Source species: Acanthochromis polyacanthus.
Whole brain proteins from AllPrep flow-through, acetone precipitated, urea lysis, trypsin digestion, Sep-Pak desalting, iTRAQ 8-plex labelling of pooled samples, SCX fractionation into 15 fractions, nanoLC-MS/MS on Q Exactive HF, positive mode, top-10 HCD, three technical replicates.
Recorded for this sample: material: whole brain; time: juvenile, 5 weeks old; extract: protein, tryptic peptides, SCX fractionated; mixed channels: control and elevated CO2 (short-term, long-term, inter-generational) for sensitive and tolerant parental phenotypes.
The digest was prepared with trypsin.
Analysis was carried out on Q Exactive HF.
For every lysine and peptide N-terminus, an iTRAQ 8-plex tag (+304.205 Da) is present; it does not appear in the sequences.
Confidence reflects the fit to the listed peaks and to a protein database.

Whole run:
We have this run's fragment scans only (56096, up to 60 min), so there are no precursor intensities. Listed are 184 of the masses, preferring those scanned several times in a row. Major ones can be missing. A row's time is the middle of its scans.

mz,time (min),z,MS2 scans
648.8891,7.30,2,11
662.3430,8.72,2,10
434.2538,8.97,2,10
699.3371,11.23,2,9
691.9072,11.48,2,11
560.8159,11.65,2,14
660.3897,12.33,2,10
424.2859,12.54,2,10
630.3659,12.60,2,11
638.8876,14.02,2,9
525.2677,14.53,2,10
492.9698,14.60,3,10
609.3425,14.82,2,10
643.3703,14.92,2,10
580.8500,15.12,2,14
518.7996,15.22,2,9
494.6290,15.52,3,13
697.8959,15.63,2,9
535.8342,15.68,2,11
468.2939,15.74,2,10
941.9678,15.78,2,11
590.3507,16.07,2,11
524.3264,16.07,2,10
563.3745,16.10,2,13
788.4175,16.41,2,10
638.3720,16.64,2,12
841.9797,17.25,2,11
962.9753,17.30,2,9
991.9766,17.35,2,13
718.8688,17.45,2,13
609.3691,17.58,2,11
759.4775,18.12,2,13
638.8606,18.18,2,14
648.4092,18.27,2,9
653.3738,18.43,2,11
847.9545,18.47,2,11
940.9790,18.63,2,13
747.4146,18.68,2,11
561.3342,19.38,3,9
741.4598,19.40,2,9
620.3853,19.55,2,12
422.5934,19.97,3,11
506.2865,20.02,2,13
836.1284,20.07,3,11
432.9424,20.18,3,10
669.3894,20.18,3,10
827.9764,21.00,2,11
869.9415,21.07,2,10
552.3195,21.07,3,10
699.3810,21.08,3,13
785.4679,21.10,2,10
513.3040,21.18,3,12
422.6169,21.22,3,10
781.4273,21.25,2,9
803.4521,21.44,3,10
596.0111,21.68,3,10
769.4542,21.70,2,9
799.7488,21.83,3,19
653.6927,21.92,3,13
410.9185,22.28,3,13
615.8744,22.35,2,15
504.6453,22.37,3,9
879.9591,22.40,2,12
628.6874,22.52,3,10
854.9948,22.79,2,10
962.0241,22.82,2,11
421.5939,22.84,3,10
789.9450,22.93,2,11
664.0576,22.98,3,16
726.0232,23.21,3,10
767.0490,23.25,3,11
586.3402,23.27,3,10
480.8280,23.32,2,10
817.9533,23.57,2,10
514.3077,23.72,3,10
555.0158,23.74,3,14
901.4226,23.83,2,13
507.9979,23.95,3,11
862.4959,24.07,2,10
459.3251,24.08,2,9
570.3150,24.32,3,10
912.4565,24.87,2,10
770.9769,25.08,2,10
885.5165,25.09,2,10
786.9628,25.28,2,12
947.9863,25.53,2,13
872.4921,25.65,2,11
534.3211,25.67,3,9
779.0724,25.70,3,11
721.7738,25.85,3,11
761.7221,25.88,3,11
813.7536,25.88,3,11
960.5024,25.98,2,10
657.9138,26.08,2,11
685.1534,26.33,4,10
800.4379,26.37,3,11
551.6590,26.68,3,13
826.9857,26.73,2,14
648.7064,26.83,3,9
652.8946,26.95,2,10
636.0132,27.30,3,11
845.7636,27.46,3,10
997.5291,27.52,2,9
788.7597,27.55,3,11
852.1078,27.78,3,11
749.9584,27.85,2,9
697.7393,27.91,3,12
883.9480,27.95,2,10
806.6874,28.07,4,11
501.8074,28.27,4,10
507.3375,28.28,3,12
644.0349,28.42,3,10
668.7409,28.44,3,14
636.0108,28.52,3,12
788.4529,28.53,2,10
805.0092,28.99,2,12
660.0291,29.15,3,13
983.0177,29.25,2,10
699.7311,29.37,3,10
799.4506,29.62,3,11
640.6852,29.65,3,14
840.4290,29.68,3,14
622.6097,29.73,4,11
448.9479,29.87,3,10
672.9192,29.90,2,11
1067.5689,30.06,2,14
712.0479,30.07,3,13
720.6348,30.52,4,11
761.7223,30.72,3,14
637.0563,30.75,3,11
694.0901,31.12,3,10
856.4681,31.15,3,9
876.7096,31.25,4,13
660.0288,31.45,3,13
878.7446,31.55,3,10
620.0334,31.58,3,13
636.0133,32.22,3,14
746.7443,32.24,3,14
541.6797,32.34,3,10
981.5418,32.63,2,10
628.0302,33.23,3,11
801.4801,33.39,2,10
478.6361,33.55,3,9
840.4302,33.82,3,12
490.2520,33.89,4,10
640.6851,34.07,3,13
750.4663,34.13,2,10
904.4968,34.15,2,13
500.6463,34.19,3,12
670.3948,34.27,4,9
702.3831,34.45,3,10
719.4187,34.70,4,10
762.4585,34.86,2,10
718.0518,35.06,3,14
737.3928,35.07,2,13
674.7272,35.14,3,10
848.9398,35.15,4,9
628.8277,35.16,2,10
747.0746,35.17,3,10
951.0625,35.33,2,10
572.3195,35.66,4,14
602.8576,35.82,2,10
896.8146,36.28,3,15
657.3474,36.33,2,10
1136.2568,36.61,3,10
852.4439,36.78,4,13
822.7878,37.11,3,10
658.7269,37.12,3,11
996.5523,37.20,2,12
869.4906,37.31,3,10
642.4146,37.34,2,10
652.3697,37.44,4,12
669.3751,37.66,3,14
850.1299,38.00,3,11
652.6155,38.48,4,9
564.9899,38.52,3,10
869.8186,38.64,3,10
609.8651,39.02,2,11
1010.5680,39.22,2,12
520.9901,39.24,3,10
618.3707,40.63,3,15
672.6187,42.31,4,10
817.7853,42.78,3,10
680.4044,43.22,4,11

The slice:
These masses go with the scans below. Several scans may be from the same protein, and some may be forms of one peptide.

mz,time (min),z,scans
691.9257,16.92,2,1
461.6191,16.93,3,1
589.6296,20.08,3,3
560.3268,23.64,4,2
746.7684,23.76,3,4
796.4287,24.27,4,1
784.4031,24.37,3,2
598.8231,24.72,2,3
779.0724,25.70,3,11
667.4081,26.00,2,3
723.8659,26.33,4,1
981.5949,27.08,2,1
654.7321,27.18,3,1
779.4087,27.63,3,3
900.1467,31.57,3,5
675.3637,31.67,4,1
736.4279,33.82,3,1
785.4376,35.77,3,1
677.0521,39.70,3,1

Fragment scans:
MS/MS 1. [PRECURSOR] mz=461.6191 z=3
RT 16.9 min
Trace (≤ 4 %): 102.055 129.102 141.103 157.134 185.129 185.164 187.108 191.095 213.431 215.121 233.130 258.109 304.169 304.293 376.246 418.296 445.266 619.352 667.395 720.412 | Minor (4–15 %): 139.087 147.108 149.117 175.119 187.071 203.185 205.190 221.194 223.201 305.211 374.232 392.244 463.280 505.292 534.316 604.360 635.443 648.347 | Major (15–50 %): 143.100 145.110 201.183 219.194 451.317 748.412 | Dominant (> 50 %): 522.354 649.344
Ion assignments:
internal IA-CO 157.134
internal IA 185.129
internal AD 187.071
internal AAD 258.109
tag ion 305.211
b1 392.244
b2-H2O 445.266
y1 451.317
b2 463.280
y2 522.354
b3 534.316
y3 635.443
b4 649.344
b5 748.412
Interpretation: SAADVIAK
Match probability: 0.99
Alternative assignments: none
Source protein: Dihydropyrimidinase like 4 (A0A3Q1FNV8)

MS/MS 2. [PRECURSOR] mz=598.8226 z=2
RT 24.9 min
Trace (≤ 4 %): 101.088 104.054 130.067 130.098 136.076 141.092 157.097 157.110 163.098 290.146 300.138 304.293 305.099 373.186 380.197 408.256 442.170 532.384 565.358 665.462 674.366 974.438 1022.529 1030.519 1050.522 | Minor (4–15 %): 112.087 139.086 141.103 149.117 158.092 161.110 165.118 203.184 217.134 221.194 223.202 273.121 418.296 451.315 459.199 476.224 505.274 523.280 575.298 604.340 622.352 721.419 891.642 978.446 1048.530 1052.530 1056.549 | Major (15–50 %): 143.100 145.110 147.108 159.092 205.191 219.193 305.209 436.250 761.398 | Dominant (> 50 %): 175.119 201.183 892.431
Ion assignments:
imm(M) 104.054
imm(R-NH3) 112.087
y1-H2O 157.110
y1-NH3 158.092
imm(W) 159.092
y1 175.119
y2-NH3 273.121
y2 290.146
a1 408.256
b1 436.250
y3-NH3 459.199
y3 476.224
b2-H2O 505.274
b2 523.280
y4 575.298
b3-H2O 604.340
b3 622.352
y5 674.366
b4 721.419
y6 761.398
b6 1022.529
Interpretation: MSVVWDR
Match probability: 0.99
Alternative assignments: none
Source protein: Dihydropyrimidinase like 4 (A0A3Q1FNV8)

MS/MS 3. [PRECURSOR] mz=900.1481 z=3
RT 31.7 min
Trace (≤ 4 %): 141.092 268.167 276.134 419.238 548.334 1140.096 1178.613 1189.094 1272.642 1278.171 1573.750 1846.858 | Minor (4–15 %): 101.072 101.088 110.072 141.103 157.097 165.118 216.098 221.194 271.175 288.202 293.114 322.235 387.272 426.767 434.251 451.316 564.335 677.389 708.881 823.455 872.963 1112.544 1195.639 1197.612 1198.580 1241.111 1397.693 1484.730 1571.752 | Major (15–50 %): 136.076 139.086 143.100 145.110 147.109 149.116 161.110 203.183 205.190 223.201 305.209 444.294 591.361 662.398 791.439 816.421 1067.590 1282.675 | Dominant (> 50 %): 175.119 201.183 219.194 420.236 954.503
Ion assignments:
imm(Q) 101.072
imm(Y) 136.076
internal GV 157.097
y1 175.119
internal QS 216.098
y2-NH3 271.175
internal FQ 276.134
y2 288.202
internal YE 293.114
y3 387.272
b1 420.236
b2(2+) 426.767
y4 444.294
b4(2+) 564.335
y5 591.361
y6 662.398
b7(2+) 708.881
y7 791.439
b9(2+) 816.421
b10(2+) 872.963
y8 954.503
y9 1067.590
y17(2+) 1140.096
y10-NH3 1178.613
y10 1195.639
b16-NH3(2+) 1197.612
y11 1282.675
y12 1397.693
y13 1484.730
y14 1571.752
Interpretation: DKFQSSDSQLYEAFGVLR
Match probability: 0.99
Alternative assignments: none
Source protein: Dihydropyrimidinase like 4 (A0A3Q1FNV8)

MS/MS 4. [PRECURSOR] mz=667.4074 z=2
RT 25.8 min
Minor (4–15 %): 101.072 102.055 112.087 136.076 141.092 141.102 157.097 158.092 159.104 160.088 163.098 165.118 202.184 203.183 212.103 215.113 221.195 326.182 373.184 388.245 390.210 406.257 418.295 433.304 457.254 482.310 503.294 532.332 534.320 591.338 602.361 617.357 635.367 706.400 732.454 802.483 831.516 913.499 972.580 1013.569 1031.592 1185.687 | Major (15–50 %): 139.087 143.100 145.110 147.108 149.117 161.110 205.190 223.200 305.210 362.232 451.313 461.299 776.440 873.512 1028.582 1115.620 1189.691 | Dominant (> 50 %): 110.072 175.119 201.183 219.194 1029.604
Ion assignments:
imm(R-NH3) 112.087
y1-NH3 158.092
y1 175.119
y2-NH3 215.113
tag ion 305.210
b1 362.232
y4-NH3 373.184
y4 390.210
a2 433.304
b2 461.299
y5 503.294
b3 532.332
y6 602.361
b5 732.454
y8 802.483
b6 831.516
y9 873.512
y10 972.580
Interpretation: GVASLVISAGR
Match probability: 0.99
Alternative assignments: none
Source protein: Dihydropyrimidinase like 4 (A0A3Q1FNV8)

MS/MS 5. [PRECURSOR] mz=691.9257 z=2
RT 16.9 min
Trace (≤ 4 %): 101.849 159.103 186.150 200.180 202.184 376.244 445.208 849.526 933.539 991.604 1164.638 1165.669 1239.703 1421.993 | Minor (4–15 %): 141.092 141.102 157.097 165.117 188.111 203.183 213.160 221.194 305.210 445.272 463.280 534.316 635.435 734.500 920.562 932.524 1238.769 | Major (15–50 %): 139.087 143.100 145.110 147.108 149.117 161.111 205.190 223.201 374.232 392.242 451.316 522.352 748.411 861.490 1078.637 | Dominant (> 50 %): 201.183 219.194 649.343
The same neutral mass as scan 1, in a different charge state and at about the same time. Recurring here: scan 1's b1, b2, b3, b4, b5, y1, y2 and y3.
Ion assignments:
tag ion 305.210
b1 392.242
b2-H2O 445.272
y1 451.316
b2 463.280
y2 522.352
b3 534.316
y3 635.435
b4 649.343
y4 734.500
b5 748.411
y5 849.526
b6 861.490
y6 920.562
b7 932.524
y7 991.604
Interpretation: SAADVIAK
Match probability: 0.99
Alternative assignments: none
Source protein: Dihydropyrimidinase like 4 (A0A3Q1FNV8)

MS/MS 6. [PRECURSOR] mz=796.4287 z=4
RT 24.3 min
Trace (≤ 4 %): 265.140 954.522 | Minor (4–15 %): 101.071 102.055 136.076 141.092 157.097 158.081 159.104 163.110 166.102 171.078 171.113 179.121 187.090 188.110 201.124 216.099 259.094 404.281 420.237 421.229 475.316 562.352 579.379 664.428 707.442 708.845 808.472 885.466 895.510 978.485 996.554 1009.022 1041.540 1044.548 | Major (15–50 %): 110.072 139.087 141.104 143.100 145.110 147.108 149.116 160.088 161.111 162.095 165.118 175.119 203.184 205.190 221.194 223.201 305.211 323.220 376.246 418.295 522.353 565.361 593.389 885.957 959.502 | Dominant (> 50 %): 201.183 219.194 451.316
Ion assignments:
imm(E) 102.055
tag ion 305.211
b1 376.246
y1 451.316
b2 475.316
y2 522.353
b3 562.352
y3 593.389
y4 707.442
y5 808.472
b11(2+) 885.957
y6 895.510
b12(2+) 959.502
y7 996.554
b13(2+) 1009.022
b14(2+) 1044.548
Interpretation: AVSTGKMDENEFVAVTSTNAAK
Match probability: 0.99
Alternative assignments: none
Source protein: Dihydropyrimidinase like 4 (A0A3Q1FNV8)

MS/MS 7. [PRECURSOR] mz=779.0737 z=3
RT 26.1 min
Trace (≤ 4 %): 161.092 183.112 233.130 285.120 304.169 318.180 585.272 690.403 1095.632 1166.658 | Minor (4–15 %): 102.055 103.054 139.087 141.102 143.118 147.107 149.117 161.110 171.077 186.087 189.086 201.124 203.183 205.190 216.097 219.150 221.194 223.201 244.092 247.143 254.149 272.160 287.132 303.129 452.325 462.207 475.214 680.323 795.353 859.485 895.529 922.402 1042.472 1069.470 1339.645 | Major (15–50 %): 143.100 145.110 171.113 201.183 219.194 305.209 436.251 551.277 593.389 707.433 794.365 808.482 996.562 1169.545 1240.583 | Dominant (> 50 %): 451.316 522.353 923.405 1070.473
Relative to scan 6, the neutral mass is about 847.49 Da lighter. Shared peaks include that scan's y1, y2, y3, y4, y5 and y7.
Ion assignments:
imm(E) 102.055
internal VA-CO 143.118
internal TS-CO 161.092
internal TS-H2O 171.077
internal VA 171.113
internal VT-H2O 183.112
internal NA 186.087
internal TS 189.086
internal VT 201.124
internal TN 216.097
internal FV-CO 219.150
internal EN 244.092
internal FV 247.143
internal AVT-H2O 254.149
internal AVT 272.160
internal STN-H2O 285.120
internal TNA 287.132
internal STN 303.129
tag ion 305.209
internal FVA 318.180
b1 436.251
y1 451.316
y2 522.353
b2 551.277
y3 593.389
b3 680.323
y4-NH3 690.403
y4 707.433
b4 794.365
y5 808.482
b5 923.405
y7 996.562
a6 1042.472
b6 1070.473
y8 1095.632
y9 1166.658
b7 1169.545
b8 1240.583
b9 1339.645
Interpretation: MDENEFVAVTSTNAAK
Match probability: 0.99
Alternative assignments: none
Source protein: Dihydropyrimidinase like 4 (A0A3Q1FNV8)

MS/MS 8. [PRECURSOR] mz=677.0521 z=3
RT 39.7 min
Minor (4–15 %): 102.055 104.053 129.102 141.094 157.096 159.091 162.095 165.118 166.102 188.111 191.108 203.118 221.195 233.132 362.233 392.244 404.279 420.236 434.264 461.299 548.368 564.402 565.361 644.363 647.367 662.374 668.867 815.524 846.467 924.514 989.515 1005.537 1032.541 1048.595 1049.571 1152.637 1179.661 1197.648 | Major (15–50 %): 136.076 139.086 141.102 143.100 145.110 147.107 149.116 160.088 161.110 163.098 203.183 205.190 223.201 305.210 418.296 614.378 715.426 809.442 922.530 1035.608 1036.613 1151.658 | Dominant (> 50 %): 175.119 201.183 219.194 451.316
Ion assignments:
imm(M) 104.053
imm(Y) 136.076
tag ion 305.210
b1 362.233
y1 451.316
b2 461.299
y2 614.378
b4-H2O 644.363
b4 662.374
y3 715.426
b5 809.442
y4 846.467
b6 922.530
b7 1035.608
b7 M+1 1036.613
Interpretation: GVNSFLLFMTYK isolated at M+1
Match probability: 0.99
Alternative assignments: none
Source protein: Dihydropyrimidinase like 4 (A0A3Q1FNV8)

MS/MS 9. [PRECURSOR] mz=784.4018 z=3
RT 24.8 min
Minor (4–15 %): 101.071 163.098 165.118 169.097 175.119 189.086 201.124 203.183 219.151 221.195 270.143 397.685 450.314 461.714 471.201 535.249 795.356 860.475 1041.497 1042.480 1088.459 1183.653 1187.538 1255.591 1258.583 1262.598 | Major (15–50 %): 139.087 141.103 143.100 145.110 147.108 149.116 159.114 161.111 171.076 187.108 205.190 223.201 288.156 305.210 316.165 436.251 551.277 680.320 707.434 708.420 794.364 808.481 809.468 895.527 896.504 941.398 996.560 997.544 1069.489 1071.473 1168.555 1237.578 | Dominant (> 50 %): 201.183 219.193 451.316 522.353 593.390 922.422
Compared with scan 7, this peptide measures about 15.98 Da heavier. The peaks in common include scan 7's y1, y2, y3, y4, y5 and y7.
Ion assignments:
internal VTS-H2O 270.143
internal VTS 288.156
tag ion 305.210
y1 451.316
y2 522.353
y3 593.390
y4 707.434
y5 808.481
y7 996.560
Interpretation: M[+15.9949]DENEFVAVTSTNAAK
Match probability: 0.90
Alternative assignments: none
Source protein: Dihydropyrimidinase like 4 (A0A3Q1FNV8)

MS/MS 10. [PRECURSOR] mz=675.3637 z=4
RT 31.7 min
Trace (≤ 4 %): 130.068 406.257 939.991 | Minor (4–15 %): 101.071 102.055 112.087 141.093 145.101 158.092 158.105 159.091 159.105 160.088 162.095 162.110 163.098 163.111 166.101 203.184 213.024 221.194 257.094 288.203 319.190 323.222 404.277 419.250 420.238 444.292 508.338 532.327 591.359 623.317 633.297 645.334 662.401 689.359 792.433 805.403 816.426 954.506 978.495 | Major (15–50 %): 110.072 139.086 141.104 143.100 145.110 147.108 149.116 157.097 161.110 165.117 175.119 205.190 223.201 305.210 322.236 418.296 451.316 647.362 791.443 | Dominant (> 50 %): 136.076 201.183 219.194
The same neutral mass as scan 3, at another charge and at about the same time. Recurring here: that scan's b9(2+), y1, y2, y4, y5, y6, y7 and y8.
Ion assignments:
imm(Q) 101.071
imm(E) 102.055
imm(R-NH3) 112.087
imm(Y) 136.076
y1-NH3 158.092
y1 175.119
y2 288.203
tag ion 305.210
b1 420.238
y4 444.292
y5 591.359
y6 662.401
y7 791.443
b9(2+) 816.426
y8 954.506
Interpretation: DKFQSSDSQLYEAFGVLR
Match probability: 0.99
Alternative assignments: none
Source protein: Dihydropyrimidinase like 4 (A0A3Q1FNV8)

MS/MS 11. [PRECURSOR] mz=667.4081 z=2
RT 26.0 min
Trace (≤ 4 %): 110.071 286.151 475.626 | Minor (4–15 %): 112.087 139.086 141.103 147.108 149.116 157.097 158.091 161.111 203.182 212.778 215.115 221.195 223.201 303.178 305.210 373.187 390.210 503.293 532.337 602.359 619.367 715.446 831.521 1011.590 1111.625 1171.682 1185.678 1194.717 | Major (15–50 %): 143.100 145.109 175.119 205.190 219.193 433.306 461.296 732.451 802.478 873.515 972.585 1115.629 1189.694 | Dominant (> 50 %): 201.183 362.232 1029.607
Same precursor as scan 4 and at about the same time. Recurring here: that scan's b6, y1, y4, y5, y6, y8, y9 and y10.
Ion assignments:
imm(R-NH3) 112.087
y1-NH3 158.091
y1 175.119
y2-NH3 215.115
y3-NH3 286.151
y3 303.178
tag ion 305.210
b1 362.232
y4-NH3 373.187
y4 390.210
a2 433.306
b2 461.296
y5 503.293
b3 532.337
y6 602.359
b4 619.367
y7 715.446
b5 732.451
y8 802.478
b6 831.521
y9 873.515
y10 972.585
Interpretation: GVASLVISAGR
Match probability: 0.99
Alternative assignments: none
Source protein: Dihydropyrimidinase like 4 (A0A3Q1FNV8)

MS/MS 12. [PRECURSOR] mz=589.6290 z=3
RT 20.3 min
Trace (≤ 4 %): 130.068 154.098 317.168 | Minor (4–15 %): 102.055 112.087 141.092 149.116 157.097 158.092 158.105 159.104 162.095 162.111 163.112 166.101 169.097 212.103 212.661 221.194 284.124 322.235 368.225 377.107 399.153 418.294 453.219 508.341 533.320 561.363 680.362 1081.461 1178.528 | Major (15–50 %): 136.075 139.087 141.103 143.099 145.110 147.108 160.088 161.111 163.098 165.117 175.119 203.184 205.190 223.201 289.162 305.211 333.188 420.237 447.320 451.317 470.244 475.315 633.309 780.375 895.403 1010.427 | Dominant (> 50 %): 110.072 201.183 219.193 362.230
Ion assignments:
imm(H) 110.072
imm(R-NH3) 112.087
imm(Y) 136.075
y1-NH3 158.092
y1 175.119
internal PAD 284.124
tag ion 305.211
y3 333.188
b1 362.230
a2 447.320
y4-NH3 453.219
y4 470.244
b2 475.315
a3 561.363
y5 633.309
y6 780.375
y7 895.403
y8 1010.427
y9 1081.461
y10 1178.528
Interpretation: GLNPADDFYHGTR
Match probability: 0.99
Alternative assignments: none
Source protein: Dihydropyrimidinase like 4 (A0A3Q1FNV8)

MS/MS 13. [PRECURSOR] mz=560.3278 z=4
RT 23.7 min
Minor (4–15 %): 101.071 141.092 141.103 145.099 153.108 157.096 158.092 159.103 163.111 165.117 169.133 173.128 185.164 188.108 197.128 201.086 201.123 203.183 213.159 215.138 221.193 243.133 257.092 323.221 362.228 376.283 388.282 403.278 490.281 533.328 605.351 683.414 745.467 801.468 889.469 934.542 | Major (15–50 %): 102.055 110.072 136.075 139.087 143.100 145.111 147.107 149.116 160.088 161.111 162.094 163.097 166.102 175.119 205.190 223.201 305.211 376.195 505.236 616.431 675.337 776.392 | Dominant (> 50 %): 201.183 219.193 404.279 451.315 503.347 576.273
Ion assignments:
imm(E) 102.055
y1-NH3 158.092
y3(2+) 160.088
y1 175.119
tag ion 305.211
y4 376.195
a1 376.283
b1 404.279
b2 503.347
y5 505.236
y6 576.273
internal DGK 605.351
b3 616.431
y7 675.337
b4 745.467
y8 776.392
y9 889.469
Interpretation: VVLEDGKLTVAEGSGR
Match probability: 0.99
Alternative assignments: none
Source protein: Dihydropyrimidinase like 4 (A0A3Q1FNV8)

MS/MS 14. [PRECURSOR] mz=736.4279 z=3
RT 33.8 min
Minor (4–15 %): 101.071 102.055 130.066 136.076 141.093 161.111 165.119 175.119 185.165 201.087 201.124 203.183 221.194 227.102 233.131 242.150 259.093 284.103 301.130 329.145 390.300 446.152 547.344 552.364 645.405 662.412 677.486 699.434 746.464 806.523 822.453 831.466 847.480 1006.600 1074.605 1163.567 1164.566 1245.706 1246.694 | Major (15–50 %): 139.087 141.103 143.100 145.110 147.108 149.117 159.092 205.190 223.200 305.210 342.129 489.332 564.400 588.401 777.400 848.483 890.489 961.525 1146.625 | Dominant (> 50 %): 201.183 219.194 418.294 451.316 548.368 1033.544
Ion assignments:
imm(W) 159.092
tag ion 305.210
a1 390.300
b1 418.294
y1 451.316
b2 489.332
y2 548.368
b3 588.401
y3 662.412
y4-NH3 831.466
b6 847.480
y4 848.483
b8 1033.544
b9 1146.625
b10 1245.706
Interpretation: IAVGSDADIVIWNPK isolated at M+1
Match probability: 0.99
Alternative assignments: none
Source protein: Dihydropyrimidinase like 4 (A0A3Q1FNV8)

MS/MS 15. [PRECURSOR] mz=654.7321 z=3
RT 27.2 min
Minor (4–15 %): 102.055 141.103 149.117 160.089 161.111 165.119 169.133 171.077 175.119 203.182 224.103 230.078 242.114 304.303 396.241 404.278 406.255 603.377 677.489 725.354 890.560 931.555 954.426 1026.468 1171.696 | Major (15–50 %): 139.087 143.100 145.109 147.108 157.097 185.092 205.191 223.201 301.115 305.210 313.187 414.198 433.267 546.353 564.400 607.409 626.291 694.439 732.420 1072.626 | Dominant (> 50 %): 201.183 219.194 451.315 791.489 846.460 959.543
Ion assignments:
imm(E) 102.055
internal GV 157.097
internal PS 185.092
internal PSG-H2O 224.103
internal PSG 242.114
internal GEN 301.115
tag ion 305.210
internal IGEN 414.198
b1 433.267
y1 451.315
b2 546.353
b3 603.377
y3 607.409
y4 694.439
b4 732.420
y5 791.489
b5 846.460
y6 890.560
a6 931.555
b6 959.543
b7 1072.626
b8 1171.696
Interpretation: QIGENLIVPSGVK
Match probability: 0.99
Alternative assignments: none
Source protein: Dihydropyrimidinase like 4 (A0A3Q1FNV8)

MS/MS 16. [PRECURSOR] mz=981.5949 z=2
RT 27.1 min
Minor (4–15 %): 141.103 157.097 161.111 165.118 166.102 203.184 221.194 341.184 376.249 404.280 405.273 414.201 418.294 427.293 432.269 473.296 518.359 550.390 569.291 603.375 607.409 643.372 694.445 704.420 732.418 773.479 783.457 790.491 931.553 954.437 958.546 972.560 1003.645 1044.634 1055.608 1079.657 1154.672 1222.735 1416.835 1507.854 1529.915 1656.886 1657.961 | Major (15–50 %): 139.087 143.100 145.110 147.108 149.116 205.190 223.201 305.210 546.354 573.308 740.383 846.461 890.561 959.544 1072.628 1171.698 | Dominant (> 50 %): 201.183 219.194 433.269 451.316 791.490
The same neutral mass as scan 15, at another charge and at about the same time. Recurring here: scan 15's b6, b7, b8, y1, y3, y4, y5 and y6.
Ion assignments:
internal GV 157.097
tag ion 305.210
internal VPSG 341.184
a1 405.273
b1 433.269
y1 451.316
a2 518.359
b2 546.354
y2 550.390
b3 603.375
y3 607.409
y4 694.445
a4 704.420
b4 732.418
y5-H2O 773.479
y5 791.490
b5 846.461
y6 890.561
a6 931.553
b6 959.544
y7 1003.645
a7 1044.634
b7-NH3 1055.608
b7 1072.628
b8-NH3 1154.672
b8 1171.698
y11 1416.835
y12 1529.915
Interpretation: QIGENLIVPSGVK
Match probability: 0.99
Alternative assignments: none
Source protein: Dihydropyrimidinase like 4 (A0A3Q1FNV8)

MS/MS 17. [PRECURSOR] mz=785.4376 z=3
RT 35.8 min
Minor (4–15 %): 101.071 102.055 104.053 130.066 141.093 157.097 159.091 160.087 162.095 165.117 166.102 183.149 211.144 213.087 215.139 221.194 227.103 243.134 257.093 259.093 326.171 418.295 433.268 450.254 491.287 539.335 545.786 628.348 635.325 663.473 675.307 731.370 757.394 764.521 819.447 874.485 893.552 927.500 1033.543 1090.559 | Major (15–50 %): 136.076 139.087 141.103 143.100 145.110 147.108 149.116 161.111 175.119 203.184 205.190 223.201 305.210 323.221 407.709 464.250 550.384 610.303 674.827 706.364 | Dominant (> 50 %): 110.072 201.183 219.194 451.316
Ion assignments:
imm(E) 102.055
imm(H) 110.072
imm(Y) 136.076
imm(W) 159.091
tag ion 305.210
b4(2+) 407.709
y1 451.316
b5(2+) 464.250
b1 491.287
b6(2+) 545.786
y2 550.384
b7(2+) 610.303
b2 628.348
y3 663.473
b8(2+) 674.827
b9(2+) 731.370
b3 757.394
y4 764.521
y5 893.552
b5 927.500
b6 1090.559
Interpretation: WHEGLYEELETLVK
Match probability: 0.90
Alternative assignments: none
Source protein: Dihydropyrimidinase like 4 (A0A3Q1FNV8)

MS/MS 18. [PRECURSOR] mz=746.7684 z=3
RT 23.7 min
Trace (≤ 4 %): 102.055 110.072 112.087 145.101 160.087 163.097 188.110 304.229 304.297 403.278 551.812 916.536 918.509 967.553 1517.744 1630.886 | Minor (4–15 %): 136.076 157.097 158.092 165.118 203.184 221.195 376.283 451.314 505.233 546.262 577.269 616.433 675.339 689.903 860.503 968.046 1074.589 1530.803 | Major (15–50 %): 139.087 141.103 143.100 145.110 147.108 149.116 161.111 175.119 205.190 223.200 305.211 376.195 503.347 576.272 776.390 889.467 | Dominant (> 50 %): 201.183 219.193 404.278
Same neutral mass as scan 13, in a different charge state and at about the same time. The peaks in common include that scan's y1, y3(2+), y4, y5, y6, y7, y8 and y9.
Ion assignments:
imm(E) 102.055
imm(R-NH3) 112.087
y1-NH3 158.092
y3(2+) 160.087
y1 175.119
tag ion 305.211
y4 376.195
a1 376.283
b1 404.278
b2 503.347
y5 505.233
y6 576.272
b3 616.433
y7 675.339
y11(2+) 689.903
y8 776.390
b5 860.503
y9 889.467
Interpretation: VVLEDGKLTVAEGSGR
Match probability: 0.99
Alternative assignments: none
Source protein: Dihydropyrimidinase like 4 (A0A3Q1FNV8)

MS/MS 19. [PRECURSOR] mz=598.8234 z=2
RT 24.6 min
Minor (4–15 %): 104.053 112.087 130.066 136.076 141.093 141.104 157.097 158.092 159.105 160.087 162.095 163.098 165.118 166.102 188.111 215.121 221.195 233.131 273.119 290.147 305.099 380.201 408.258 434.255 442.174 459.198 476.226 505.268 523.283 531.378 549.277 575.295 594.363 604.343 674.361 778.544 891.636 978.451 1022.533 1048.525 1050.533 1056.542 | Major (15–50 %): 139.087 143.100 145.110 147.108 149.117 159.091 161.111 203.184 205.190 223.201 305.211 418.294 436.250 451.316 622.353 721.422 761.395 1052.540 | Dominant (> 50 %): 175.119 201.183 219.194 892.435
Same precursor as scan 2 and at about the same time. The peaks in common include scan 2's b4, b6, y1, y2, y3, y4, y5 and y6.
Ion assignments:
imm(M) 104.053
imm(R-NH3) 112.087
y1-NH3 158.092
imm(W) 159.091
y1 175.119
y2-NH3 273.119
y2 290.147
tag ion 305.211
a1 408.258
b1 436.250
y3-NH3 459.198
y3 476.226
b2 523.283
y4 575.295
a3 594.363
b3-H2O 604.343
b3 622.353
y5 674.361
b4 721.422
y6 761.395
b6 1022.533
Interpretation: MSVVWDR
Match probability: 0.99
Alternative assignments: none
Source protein: Dihydropyrimidinase like 4 (A0A3Q1FNV8)

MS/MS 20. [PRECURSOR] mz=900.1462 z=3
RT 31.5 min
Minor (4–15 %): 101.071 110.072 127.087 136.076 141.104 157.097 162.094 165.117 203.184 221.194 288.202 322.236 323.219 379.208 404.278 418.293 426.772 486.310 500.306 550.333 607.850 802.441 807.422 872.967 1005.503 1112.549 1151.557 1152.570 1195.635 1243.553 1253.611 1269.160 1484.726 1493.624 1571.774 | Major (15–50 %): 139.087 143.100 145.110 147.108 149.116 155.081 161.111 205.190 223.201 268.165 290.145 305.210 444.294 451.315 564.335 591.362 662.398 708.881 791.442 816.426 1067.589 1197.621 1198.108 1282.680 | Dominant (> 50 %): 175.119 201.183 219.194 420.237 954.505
Same precursor as scan 3 and at about the same time. Recurring here: scan 3's y6, y7, y8, y9, y10, y11, y13 and y14.
Ion assignments:
imm(Q) 101.071
imm(Y) 136.076
internal GV 157.097
y1 175.119
y2 288.202
tag ion 305.210
b1 420.237
b2(2+) 426.772
y4 444.294
b3(2+) 500.306
b4(2+) 564.335
y5 591.362
b5(2+) 607.850
y6 662.398
b7(2+) 708.881
y7 791.442
b9-H2O(2+) 807.422
b9(2+) 816.426
b10(2+) 872.967
y8 954.505
y9 1067.589
y10 1195.635
b16-NH3(2+) 1197.621
y11 1282.680
y13 1484.726
y14 1571.774
Interpretation: DKFQSSDSQLYEAFGVLR
Match probability: 0.99
Alternative assignments: none
Source protein: Dihydropyrimidinase like 4 (A0A3Q1FNV8)

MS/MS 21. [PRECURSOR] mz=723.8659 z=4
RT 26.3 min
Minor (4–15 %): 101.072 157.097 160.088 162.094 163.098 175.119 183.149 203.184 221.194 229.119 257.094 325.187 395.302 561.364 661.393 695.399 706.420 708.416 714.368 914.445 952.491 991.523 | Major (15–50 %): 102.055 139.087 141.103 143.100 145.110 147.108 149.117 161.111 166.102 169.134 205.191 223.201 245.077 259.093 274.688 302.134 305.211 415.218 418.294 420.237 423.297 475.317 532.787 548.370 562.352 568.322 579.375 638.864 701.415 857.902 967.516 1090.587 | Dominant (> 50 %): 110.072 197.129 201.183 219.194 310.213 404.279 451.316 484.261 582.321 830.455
Ion assignments:
imm(Q) 101.072
imm(E) 102.055
imm(H) 110.072
tag ion 305.211
b1 420.237
y1 451.316
y2-H2O 561.364
a3 562.352
y2 579.375
b4 661.393
y3 708.416
b11(2+) 714.368
b14(2+) 857.902
b15(2+) 914.445
y5 952.491
b7 991.523
b8 1090.587
Interpretation: DLGAMAQVHAEN[+0.9840]GDIIDEEQK
Match probability: 0.95
Alternative assignments: none
Source protein: Dihydropyrimidinase like 4 (A0A3Q1FNV8)

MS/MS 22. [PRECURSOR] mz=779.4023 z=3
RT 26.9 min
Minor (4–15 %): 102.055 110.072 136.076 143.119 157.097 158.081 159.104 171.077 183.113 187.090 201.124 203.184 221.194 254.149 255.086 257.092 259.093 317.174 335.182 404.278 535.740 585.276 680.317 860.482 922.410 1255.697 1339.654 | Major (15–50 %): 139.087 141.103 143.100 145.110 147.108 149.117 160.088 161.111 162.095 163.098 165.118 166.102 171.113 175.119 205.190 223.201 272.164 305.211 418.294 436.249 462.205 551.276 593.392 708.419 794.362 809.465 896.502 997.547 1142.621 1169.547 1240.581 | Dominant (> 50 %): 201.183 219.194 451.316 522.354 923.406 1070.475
Compared with scan 7, the neutral mass is about 0.99 Da heavier. Shared peaks include that scan's b5, b6, b7, b8, b9, y1, y2 and y3. Moved by the same mass: that scan's y4 to 708.419, y5 to 809.465, y7 to 997.547.
Ion assignments:
imm(E) 102.055
internal VA-CO 143.119
internal VA 171.113
internal VT-H2O 183.113
internal VT 201.124
tag ion 305.211
b1 436.249
y1 451.316
y2 522.354
b2 551.276
y3 593.392
b3 680.317
y4 708.419
b4 794.362
y5 809.465
y6 896.502
b5 923.406
y7 997.547
b6 1070.475
b7 1169.547
b8 1240.581
b9 1339.654
Interpretation: MDENEFVAVTSTN[+0.9840]AAK
Match probability: 0.99
Alternative assignments: none
Source protein: Dihydropyrimidinase like 4 (A0A3Q1FNV8)

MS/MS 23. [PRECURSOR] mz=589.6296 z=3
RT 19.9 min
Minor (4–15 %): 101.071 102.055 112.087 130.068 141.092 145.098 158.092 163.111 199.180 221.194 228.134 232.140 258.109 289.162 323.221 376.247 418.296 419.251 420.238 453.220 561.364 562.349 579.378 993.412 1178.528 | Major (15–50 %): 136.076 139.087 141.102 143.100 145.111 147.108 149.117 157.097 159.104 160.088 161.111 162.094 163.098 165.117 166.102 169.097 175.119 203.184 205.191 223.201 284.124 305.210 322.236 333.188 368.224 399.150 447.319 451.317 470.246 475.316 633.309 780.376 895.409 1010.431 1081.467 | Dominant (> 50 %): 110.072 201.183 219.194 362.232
The same precursor as scan 12 and at about the same time. Shared peaks include that scan's y3, y4, y5, y6, y7, y8, y9 and y10.
Ion assignments:
imm(H) 110.072
imm(R-NH3) 112.087
imm(Y) 136.076
y1-NH3 158.092
y1 175.119
internal PAD 284.124
tag ion 305.210
y3 333.188
b1 362.232
internal PADD 399.150
a2 447.319
y4-NH3 453.220
y4 470.246
b2 475.316
a3 561.364
y5 633.309
y6 780.376
y7 895.409
y8-NH3 993.412
y8 1010.431
y9 1081.467
y10 1178.528
Interpretation: GLNPADDFYHGTR
Match probability: 0.99
Alternative assignments: none
Source protein: Dihydropyrimidinase like 4 (A0A3Q1FNV8)

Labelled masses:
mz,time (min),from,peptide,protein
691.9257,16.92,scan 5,SAADVIAK,Dihydropyrimidinase like 4 (A0A3Q1FNV8)
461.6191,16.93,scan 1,SAADVIAK,Dihydropyrimidinase like 4 (A0A3Q1FNV8)
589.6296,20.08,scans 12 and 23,GLNPADDFYHGTR,Dihydropyrimidinase like 4 (A0A3Q1FNV8)
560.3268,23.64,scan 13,VVLEDGKLTVAEGSGR,Dihydropyrimidinase like 4 (A0A3Q1FNV8)
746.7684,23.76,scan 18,VVLEDGKLTVAEGSGR,Dihydropyrimidinase like 4 (A0A3Q1FNV8)
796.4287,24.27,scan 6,AVSTGKMDENEFVAVTSTNAAK,Dihydropyrimidinase like 4 (A0A3Q1FNV8)
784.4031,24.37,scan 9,M[+15.9949]DENEFVAVTSTNAAK,Dihydropyrimidinase like 4 (A0A3Q1FNV8)
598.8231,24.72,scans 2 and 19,MSVVWDR,Dihydropyrimidinase like 4 (A0A3Q1FNV8)
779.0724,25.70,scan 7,MDENEFVAVTSTNAAK,Dihydropyrimidinase like 4 (A0A3Q1FNV8)
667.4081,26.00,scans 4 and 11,GVASLVISAGR,Dihydropyrimidinase like 4 (A0A3Q1FNV8)
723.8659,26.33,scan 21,DLGAMAQVHAEN[+0.9840]GDIIDEEQK,Dihydropyrimidinase like 4 (A0A3Q1FNV8)
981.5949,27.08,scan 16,QIGENLIVPSGVK,Dihydropyrimidinase like 4 (A0A3Q1FNV8)
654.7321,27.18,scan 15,QIGENLIVPSGVK,Dihydropyrimidinase like 4 (A0A3Q1FNV8)
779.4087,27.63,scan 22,MDENEFVAVTSTN[+0.9840]AAK,Dihydropyrimidinase like 4 (A0A3Q1FNV8)
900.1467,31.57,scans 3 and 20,DKFQSSDSQLYEAFGVLR,Dihydropyrimidinase like 4 (A0A3Q1FNV8)
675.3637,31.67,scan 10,DKFQSSDSQLYEAFGVLR,Dihydropyrimidinase like 4 (A0A3Q1FNV8)
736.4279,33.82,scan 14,IAVGSDADIVIWNPK isolated at M+1,Dihydropyrimidinase like 4 (A0A3Q1FNV8)
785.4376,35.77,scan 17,WHEGLYEELETLVK,Dihydropyrimidinase like 4 (A0A3Q1FNV8)
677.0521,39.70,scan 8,GVNSFLLFMTYK isolated at M+1,Dihydropyrimidinase like 4 (A0A3Q1FNV8)

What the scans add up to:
- Scans 1, 2, 3, 4, 5, 6, 7, 8, 9, 10, 11, 12, 13, 14, 15, 16, 17, 18, 19, 20, 21, 22 and 23: 13 peptides of Dihydropyrimidinase like 4 (A0A3Q1FNV8). These scans cover residues 44-56, 82-94, 144-157, 160-210, 259-266, 362-390, 401-415 and 441-467 of its 572 residues.